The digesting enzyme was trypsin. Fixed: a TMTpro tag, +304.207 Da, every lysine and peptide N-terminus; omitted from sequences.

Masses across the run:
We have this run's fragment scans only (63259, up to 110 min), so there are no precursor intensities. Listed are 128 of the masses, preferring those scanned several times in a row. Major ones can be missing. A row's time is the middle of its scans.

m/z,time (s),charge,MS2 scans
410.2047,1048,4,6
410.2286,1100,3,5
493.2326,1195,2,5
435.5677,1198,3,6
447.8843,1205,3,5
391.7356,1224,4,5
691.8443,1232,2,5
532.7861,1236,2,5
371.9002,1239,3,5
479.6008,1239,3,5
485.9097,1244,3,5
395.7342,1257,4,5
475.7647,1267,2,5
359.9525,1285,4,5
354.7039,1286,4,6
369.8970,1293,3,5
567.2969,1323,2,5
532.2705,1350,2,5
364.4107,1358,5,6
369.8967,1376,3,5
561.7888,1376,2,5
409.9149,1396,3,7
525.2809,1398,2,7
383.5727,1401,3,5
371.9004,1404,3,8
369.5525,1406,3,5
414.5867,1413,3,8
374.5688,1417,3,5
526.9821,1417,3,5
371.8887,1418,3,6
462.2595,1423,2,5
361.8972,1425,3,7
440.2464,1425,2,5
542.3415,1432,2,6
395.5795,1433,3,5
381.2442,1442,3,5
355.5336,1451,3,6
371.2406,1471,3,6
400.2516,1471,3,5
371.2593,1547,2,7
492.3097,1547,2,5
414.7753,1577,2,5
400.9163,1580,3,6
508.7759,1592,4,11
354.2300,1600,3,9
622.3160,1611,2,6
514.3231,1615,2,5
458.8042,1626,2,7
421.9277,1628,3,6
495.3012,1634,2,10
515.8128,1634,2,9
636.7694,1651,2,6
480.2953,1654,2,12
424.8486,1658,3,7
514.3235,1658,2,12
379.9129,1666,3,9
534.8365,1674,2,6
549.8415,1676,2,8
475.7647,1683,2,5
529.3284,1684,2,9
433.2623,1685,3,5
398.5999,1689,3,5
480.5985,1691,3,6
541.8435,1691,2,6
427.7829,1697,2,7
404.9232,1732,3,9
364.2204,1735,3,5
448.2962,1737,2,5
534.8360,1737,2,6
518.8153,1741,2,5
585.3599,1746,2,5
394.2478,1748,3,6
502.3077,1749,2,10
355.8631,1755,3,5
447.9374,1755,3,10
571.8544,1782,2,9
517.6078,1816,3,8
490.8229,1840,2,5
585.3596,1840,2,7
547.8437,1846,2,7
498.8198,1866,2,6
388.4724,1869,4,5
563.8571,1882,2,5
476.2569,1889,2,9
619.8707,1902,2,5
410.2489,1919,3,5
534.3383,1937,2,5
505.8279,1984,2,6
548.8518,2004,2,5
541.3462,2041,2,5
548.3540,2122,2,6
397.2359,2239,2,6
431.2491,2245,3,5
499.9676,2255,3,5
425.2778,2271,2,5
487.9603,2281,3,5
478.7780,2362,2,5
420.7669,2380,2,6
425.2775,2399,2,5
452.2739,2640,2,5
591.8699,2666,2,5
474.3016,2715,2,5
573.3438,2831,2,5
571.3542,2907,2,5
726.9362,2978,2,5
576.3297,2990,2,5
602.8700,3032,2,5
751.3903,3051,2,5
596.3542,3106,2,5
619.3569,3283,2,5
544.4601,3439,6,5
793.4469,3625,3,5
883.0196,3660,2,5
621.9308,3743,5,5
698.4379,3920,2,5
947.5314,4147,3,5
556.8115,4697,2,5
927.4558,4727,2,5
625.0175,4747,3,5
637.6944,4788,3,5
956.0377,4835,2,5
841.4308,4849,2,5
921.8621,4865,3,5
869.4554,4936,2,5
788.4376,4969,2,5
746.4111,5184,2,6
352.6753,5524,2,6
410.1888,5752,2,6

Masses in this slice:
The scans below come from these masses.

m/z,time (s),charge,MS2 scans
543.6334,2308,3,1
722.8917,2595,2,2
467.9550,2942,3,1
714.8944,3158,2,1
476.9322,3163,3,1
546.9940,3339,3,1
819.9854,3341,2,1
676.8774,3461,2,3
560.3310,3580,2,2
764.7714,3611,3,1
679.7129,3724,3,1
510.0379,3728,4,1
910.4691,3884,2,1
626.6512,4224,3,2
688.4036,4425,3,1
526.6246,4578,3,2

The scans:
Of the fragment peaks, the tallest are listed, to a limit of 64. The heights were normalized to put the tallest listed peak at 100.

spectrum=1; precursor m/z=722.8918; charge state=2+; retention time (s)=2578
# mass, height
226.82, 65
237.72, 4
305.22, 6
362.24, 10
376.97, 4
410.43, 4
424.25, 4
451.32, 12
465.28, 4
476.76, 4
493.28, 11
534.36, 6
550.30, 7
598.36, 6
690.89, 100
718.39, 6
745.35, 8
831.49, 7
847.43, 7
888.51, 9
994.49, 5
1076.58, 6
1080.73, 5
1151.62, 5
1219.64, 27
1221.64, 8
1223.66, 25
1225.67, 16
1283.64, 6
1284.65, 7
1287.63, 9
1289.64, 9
Fragment annotation:
tag ion 305.22
b1 362.24
y1 451.32
a2 465.28
y6++ 476.76
b2 493.28
y2-CH4SO 534.36
b3 550.30
y2 598.36
precursor-CH4SO++ 690.89
b5 718.39
y5-CH4SO 831.49
b6 847.43
y6-CH4SO 888.51
Hits:
1. GMGPAEM[Oxidation]K (99%)

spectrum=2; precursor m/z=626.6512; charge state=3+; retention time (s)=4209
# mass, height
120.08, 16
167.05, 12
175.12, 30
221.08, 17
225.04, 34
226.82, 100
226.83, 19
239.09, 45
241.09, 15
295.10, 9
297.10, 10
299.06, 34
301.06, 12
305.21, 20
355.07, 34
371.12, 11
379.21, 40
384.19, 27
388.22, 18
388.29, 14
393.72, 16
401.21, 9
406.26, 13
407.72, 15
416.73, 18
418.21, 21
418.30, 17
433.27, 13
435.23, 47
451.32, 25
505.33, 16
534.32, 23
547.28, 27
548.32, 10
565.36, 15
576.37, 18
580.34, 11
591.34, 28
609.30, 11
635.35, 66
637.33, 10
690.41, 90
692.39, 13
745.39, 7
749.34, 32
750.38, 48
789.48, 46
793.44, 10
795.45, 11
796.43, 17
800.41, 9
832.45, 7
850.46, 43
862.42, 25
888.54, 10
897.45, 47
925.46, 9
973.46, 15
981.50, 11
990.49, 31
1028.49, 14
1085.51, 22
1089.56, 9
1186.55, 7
Fragment annotation:
imm F 120.08
y1 175.12
tag ion 305.21
b1 406.26
y3-NH3 418.21
y3 435.23
b2 534.32
y4 548.32
b3 591.34
y5 635.35
b4 692.39
y6 750.38
b5 793.44
b6-H2O 832.45
b6 850.46
y7 897.45
b7 981.50
y8 1028.49
y9 1085.51
y10 1186.55
Hits:
1. TQGTTGMFDSLPYR (99%)

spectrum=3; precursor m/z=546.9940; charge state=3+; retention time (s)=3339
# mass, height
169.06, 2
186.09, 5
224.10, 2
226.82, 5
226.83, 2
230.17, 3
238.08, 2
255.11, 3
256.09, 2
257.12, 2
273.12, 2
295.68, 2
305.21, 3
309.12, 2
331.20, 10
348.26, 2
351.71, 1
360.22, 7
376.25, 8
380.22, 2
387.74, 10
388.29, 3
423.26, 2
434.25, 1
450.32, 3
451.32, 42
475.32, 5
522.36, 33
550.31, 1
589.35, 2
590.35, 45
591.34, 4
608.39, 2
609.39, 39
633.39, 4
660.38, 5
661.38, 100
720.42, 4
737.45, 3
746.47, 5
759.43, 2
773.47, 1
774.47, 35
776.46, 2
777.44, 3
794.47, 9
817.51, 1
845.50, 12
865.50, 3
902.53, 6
Fragment annotation:
int(GQ) 186.09
int(GQS-H2O) 255.11
int(AGQ) 257.12
int(GQS) 273.12
tag ion 305.21
a1 348.26
y4-H2O++ 360.22
b1 376.25
y1 451.32
b2 475.32
y2 522.36
b3 590.35
y3 609.39
a4 633.39
b4 661.38
y4-NH3 720.42
y4 737.45
a5 746.47
b5 774.47
y5-H2O 776.46
y5-NH3 777.44
y5 794.47
a6 817.51
b6 845.50
y6 865.50
b7 902.53
Hits:
1. AVDALAGQSAK (99%)

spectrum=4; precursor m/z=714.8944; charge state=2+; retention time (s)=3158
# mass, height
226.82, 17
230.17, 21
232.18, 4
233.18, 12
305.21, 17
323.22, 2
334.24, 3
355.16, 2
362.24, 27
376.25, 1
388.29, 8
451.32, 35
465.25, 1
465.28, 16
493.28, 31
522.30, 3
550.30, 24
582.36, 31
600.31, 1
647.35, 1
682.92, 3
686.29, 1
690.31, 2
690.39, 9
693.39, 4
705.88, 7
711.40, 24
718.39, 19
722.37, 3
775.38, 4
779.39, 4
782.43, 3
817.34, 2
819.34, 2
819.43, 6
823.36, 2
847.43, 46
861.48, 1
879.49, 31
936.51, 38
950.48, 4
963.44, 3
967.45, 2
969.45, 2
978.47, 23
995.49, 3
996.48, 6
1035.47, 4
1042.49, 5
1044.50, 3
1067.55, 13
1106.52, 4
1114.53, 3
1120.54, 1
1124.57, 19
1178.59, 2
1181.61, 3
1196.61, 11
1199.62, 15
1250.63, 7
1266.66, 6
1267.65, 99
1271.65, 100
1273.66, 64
Compared with scan 1, this peptide measures about 15.99 Da lighter. Shared peaks include that scan's b1, b2, b3, b5, b6 and y1. Moved by the same mass: that scan's y2 to 582.36.
Fragment annotation:
tag ion 305.21
a1 334.24
int(GPAE) 355.16
b1 362.24
y1 451.32
a2 465.28
b2 493.28
a3 522.30
b3 550.30
y2 582.36
b4 647.35
a5 690.39
y3-H2O 693.39
precursor-H2O++ 705.88
y3 711.40
b5 718.39
y4 782.43
a6 819.43
b6 847.43
y5-H2O 861.48
y5 879.49
y6 936.51
a7 950.48
b7 978.47
y7 1067.55
Hits:
1. GMGPAEMK (99%)

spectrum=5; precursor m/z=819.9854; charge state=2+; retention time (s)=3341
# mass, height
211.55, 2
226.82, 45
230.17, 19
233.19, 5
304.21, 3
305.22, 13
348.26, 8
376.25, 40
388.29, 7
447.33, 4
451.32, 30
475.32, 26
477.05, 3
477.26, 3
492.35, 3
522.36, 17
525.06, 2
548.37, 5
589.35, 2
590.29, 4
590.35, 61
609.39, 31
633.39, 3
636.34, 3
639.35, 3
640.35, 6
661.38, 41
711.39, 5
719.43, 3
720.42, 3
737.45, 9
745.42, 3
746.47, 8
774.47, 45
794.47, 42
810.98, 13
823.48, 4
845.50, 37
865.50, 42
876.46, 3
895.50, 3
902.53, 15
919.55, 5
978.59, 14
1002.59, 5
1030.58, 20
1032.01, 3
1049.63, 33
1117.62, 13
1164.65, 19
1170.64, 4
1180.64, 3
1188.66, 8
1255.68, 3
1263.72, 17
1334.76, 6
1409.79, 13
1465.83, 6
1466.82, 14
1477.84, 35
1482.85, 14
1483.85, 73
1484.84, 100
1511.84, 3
Same neutral mass as scan 3, in a different charge state and at about the same time. The peaks in common include that scan's b6, b7, y1, y2, y3, y4, y5 and y6.
Fragment annotation:
tag ion 305.22
a1 348.26
b1 376.25
a2 447.33
y1 451.32
b2 475.32
y2 522.36
b3 590.35
y3 609.39
a4 633.39
b4 661.38
y4-H2O 719.43
y4-NH3 720.42
y4 737.45
a5 746.47
b5 774.47
y5 794.47
precursor-H2O++ 810.98
b6 845.50
y6 865.50
b7 902.53
y7 978.59
a8 1002.59
b8 1030.58
y8 1049.63
b9 1117.62
y9 1164.65
b10-H2O 1170.64
b10 1188.66
y10 1263.72
Hits:
1. AVDALAGQSAK (99%)

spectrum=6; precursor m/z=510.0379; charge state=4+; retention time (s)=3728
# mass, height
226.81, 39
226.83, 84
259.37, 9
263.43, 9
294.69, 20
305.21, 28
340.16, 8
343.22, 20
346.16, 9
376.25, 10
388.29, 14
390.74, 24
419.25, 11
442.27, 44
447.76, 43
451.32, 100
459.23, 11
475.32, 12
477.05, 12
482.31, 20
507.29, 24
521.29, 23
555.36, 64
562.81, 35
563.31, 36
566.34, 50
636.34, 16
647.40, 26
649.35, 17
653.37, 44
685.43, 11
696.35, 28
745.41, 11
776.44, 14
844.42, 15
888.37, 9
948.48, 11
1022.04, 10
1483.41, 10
Fragment annotation:
tag ion 305.21
int(PQGG) 340.16
b4++ 390.74
b5++ 419.25
b1 442.27
b6++ 447.76
y1 451.32
b7++ 521.29
b2 555.36
b8-H2O++ 562.81
b8-H2O++ M+1 563.31
y2 566.34
b9++ 636.34
y3 653.37
Hits:
1. HLPQGGFTELSDK (99%)

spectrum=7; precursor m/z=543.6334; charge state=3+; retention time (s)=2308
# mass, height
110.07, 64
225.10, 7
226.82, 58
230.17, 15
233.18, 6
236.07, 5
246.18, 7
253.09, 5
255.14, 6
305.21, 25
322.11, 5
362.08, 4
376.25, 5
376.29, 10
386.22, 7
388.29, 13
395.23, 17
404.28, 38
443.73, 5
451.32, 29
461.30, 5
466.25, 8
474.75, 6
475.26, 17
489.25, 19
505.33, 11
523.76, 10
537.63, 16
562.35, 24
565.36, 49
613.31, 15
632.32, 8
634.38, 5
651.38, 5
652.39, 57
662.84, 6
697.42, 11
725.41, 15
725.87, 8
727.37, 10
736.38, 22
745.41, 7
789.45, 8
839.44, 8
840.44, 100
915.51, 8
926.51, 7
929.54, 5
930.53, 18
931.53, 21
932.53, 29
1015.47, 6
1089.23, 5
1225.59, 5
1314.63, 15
Fragment annotation:
imm H 110.07
int(HS) 225.10
int(DH) 253.09
tag ion 305.21
a1 376.29
y4-H2O++ 386.22
y4++ 395.23
b1 404.28
y5-H2O++ 443.73
y1 451.32
b6++ 489.25
b2 505.33
b7-H2O++ 523.76
precursor-H2O+++ 537.63
b3 562.35
y2 565.36
y8++ 613.31
y3-H2O 634.38
y3 652.39
a4 697.42
b4 725.41
y4 789.45
b5 840.44
Hits:
1. VTGYDHSNK (99%)

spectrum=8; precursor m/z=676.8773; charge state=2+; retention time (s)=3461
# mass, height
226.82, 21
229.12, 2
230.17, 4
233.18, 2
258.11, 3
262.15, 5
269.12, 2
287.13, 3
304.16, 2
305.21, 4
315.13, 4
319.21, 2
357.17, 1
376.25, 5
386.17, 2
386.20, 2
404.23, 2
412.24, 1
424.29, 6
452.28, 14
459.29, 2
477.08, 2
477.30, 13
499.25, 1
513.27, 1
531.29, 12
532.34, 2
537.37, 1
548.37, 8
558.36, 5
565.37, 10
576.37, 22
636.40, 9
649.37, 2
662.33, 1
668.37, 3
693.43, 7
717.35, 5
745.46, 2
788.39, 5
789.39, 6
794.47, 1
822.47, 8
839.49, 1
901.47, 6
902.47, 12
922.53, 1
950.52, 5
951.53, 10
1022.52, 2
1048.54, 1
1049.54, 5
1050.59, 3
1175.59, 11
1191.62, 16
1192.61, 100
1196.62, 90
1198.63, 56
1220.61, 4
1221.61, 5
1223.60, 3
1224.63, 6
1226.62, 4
Fragment annotation:
y2-NH3 287.13
y2 304.16
tag ion 305.21
y3-NH3 386.20
a1 424.29
b1 452.28
y4-H2O 513.27
y4 531.29
a2 537.37
b2 565.37
b3 636.40
precursor-NH3++ 668.37
b4 693.43
y6 717.35
y7 788.39
a5 794.47
b5 822.47
y8 901.47
a6 922.53
b6 950.52
Hits:
1. FLAGEQVER (99%)

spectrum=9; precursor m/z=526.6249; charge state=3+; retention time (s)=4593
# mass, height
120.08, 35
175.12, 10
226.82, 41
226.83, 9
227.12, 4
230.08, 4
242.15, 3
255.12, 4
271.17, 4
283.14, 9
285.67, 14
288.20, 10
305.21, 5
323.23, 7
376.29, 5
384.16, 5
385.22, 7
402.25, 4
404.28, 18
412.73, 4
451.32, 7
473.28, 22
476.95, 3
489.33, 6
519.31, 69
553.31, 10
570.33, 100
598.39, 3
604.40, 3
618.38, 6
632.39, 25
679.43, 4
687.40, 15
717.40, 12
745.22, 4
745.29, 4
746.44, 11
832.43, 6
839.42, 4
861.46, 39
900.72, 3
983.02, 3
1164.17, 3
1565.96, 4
Fragment annotation:
imm F 120.08
y1 175.12
int(ND) 230.08
y2-NH3 271.17
int(PAN) 283.14
y5++ 285.67
y2 288.20
tag ion 305.21
a1 376.29
y3-NH3 385.22
y3 402.25
b1 404.28
y4 473.28
b2 519.31
y5-NH3 553.31
y5 570.33
a3 604.40
b3 632.39
y6 717.40
b4 746.44
y7 832.43
b5 861.46
Hits:
1. VDLNDFPANLR (99%)

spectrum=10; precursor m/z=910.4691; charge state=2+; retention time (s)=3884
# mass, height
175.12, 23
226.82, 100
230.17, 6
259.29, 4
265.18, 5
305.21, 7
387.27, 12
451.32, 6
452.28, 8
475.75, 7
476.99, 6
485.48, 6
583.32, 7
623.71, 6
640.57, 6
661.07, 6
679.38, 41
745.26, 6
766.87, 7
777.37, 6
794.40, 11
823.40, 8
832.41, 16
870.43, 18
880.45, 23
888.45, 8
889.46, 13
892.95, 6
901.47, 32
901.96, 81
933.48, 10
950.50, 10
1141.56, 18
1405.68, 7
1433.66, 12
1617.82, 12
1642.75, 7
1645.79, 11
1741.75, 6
Fragment annotation:
y1 175.12
tag ion 305.21
y3 387.27
b1 452.28
y7++ 475.75
b2 583.32
y5 679.38
b10++ 766.87
y6-NH3 777.37
y6 794.40
b11++ 823.40
b5 870.43
precursor-H2O++ 901.47
precursor-NH3++ 901.96
y7-NH3 933.48
y7 950.50
b7 1141.56
b9 1433.66
Hits:
1. FMATDRDYEVLR (99%)

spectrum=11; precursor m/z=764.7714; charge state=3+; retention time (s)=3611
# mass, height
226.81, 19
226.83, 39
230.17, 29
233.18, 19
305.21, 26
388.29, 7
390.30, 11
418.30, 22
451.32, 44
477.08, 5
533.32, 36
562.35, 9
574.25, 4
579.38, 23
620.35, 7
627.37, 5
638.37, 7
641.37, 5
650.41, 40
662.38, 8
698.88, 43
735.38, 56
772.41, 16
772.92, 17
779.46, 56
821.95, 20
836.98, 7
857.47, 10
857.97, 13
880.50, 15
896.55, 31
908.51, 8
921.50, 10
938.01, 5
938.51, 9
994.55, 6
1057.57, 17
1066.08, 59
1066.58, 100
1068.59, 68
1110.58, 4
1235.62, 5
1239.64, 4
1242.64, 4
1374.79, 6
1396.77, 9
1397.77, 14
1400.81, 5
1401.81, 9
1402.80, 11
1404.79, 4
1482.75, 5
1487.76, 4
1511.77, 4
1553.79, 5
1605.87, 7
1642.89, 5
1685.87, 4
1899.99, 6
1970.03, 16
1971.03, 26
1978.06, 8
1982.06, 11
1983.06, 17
Fragment annotation:
tag ion 305.21
a1 390.30
b1 418.30
y1 451.32
b2 533.32
y2-NH3 562.35
y2 579.38
b3 620.35
b7++ 641.37
y3 650.41
int(N[Deamidated]GGK) 662.38
b8++ 698.88
b4 735.38
b9++ 772.41
b9++ M+1 772.92
y9++ 779.46
b10++ 821.95
y10++ 836.98
b11++ 857.47
b11++ M+1 857.97
y11++ 880.50
y5 896.55
b12++ 921.50
y12++ 938.01
y12++ M+1 938.51
y6-NH3 994.55
b10 1642.89
Hits:
1. LDSN[Deamidated]GGKDFVAQK (99%)

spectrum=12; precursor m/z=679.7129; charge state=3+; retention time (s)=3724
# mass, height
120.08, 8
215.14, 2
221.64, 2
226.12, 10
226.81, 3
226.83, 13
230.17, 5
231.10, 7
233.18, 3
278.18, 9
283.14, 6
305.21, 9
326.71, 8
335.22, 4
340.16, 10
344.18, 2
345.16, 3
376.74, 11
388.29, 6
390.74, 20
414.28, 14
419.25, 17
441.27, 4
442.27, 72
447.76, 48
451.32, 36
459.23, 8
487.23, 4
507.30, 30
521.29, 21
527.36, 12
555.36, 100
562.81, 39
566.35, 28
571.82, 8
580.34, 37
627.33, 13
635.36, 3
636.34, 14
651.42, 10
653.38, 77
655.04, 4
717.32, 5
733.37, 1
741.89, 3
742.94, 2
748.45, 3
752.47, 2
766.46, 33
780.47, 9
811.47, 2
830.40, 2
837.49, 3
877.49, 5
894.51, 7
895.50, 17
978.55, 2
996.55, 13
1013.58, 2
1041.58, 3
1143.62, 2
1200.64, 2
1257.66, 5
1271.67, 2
The same neutral mass as scan 6, in a different charge state and at about the same time. Shared peaks include that scan's b4++, b5++, b6++, b7++, b9++, y1, y2 and y3.
Fragment annotation:
imm F 120.08
b1++ 221.64
int(PQ) 226.12
int(TE) 231.10
b2++ 278.18
int(PQG) 283.14
tag ion 305.21
b3++ 326.71
int(PQGG) 340.16
int(TEL) 344.18
b4++ 390.74
a1 414.28
b5++ 419.25
b1 442.27
b6++ 447.76
y1 451.32
int(PQGGF) 487.23
b7++ 521.29
a2 527.36
b2 555.36
b8-H2O++ 562.81
y2 566.35
b8++ 571.82
b9-H2O++ 627.33
y3-H2O 635.36
b9++ 636.34
y3 653.38
y11-NH3++ 733.37
y11++ 741.89
y4-H2O 748.45
a4 752.47
y4 766.46
b4 780.47
b5 837.49
b6-NH3 877.49
b6 894.51
y5 895.50
y6-H2O 978.55
y6 996.55
a7 1013.58
b7 1041.58
y7 1143.62
y8 1200.64
y9 1257.66
b9 1271.67
Hits:
1. HLPQGGFTELSDK (99%)

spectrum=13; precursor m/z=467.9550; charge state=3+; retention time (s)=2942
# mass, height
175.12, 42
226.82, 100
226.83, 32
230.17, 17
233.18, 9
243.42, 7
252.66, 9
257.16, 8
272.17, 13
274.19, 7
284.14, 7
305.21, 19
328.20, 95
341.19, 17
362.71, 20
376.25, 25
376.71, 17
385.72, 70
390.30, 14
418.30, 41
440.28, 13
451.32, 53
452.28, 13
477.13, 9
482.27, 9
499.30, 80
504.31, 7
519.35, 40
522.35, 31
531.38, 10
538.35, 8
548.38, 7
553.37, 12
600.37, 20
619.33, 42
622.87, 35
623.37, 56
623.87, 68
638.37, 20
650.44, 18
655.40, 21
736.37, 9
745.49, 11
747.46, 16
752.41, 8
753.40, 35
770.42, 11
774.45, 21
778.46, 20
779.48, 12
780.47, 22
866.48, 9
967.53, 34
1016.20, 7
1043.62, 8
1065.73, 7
Fragment annotation:
y1 175.12
y2-NH3 257.16
y2 274.19
tag ion 305.21
y5++ 328.20
y6++ 385.72
a1 390.30
b1 418.30
b5++ 452.28
y4-NH3 482.27
y4 499.30
b2 519.35
y5-NH3 638.37
y5 655.40
b4 747.46
y6-NH3 753.40
y6 770.42
y7-NH3 866.48
y8-NH3 967.53
Hits:
1. ITIN[Deamidated]RPQVR (99%)

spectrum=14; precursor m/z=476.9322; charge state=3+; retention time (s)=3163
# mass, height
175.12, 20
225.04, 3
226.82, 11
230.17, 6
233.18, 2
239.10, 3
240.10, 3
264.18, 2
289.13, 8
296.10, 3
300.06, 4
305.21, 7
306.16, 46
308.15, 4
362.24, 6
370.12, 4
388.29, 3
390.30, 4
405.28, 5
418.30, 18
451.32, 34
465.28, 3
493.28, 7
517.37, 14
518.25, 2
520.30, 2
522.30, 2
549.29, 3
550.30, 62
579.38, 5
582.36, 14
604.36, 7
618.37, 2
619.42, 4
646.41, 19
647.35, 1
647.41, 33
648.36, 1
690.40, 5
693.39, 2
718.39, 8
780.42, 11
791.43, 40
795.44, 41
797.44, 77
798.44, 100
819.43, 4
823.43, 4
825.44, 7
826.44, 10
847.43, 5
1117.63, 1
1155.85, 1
Same neutral mass as scan 4, in a different charge state and at about the same time. The peaks in common include that scan's b1, b2, b3, b4, b5, b6, y1 and y2.
Fragment annotation:
tag ion 305.21
b1 362.24
y1 451.32
a2 465.28
b2 493.28
a3 522.30
b3 550.30
y2 582.36
b4 647.35
a5 690.40
y3-H2O 693.39
b5 718.39
b6 847.43
Hits:
1. GMGPAEMK (99%)

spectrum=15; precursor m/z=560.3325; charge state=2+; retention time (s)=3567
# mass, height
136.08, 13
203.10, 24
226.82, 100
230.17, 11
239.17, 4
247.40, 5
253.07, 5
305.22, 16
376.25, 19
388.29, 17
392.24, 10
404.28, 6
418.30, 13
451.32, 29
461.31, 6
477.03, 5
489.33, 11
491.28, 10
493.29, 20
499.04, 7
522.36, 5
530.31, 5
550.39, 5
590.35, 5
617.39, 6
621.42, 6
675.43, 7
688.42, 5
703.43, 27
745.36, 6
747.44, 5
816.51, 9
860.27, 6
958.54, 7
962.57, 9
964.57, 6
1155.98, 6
Fragment annotation:
y2 203.10
tag ion 305.22
b1 392.24
b2 493.29
b3 590.35
a4 675.43
b4 703.43
b5 816.51
Hits:
1. STPILTPS (80%)

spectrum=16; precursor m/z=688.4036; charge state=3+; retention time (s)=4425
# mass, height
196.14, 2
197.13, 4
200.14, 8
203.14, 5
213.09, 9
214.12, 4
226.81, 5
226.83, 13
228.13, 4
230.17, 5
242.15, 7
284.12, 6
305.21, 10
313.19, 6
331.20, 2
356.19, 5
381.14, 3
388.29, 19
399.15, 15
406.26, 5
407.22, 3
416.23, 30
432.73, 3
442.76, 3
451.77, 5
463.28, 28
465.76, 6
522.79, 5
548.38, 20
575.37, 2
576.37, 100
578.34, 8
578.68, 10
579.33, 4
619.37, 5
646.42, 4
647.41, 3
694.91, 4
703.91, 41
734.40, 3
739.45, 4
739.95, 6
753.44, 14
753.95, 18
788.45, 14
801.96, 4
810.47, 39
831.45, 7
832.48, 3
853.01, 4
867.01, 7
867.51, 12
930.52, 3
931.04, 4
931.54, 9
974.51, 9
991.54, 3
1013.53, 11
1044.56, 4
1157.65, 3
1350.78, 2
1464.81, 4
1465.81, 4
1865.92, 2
Fragment annotation:
int(NI-CO) 200.14
y2 203.14
int(PD) 213.09
int(VN) 214.12
int(NI) 228.13
int(IQ) 242.15
int(PDA) 284.12
tag ion 305.21
y3-H2O 313.19
y3 331.20
int(NIQ) 356.19
int(PDAD) 399.15
b1 406.26
b2 463.28
a3 548.38
b3 576.37
int(KVN) 646.42
int(DKV) 647.41
b8-H2O++ 694.91
b8++ 703.91
int(DADK) 734.40
b9++ 753.44
b9++ M+1 753.95
b5 788.45
b10++ 810.47
int(PDADK) 831.45
b11++ 867.01
b11++ M+1 867.51
int(PDADKV) 930.52
b12++ 931.04
b7 974.51
Hits:
1. TGIPDADKVNIQIA (99%)

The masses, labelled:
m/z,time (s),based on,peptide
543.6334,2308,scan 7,VTGYDHSNK
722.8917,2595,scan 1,GMGPAEM[Oxidation]K
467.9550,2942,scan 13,ITIN[Deamidated]RPQVR
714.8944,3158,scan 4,GMGPAEMK
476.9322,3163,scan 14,GMGPAEMK
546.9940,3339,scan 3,AVDALAGQSAK
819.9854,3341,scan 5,AVDALAGQSAK
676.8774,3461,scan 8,FLAGEQVER
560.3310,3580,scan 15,STPILTPS (uncertain)
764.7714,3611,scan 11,LDSN[Deamidated]GGKDFVAQK
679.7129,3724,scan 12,HLPQGGFTELSDK
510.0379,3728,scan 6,HLPQGGFTELSDK
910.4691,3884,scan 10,FMATDRDYEVLR
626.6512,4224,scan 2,TQGTTGMFDSLPYR
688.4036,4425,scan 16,TGIPDADKVNIQIA
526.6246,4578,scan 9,VDLNDFPANLR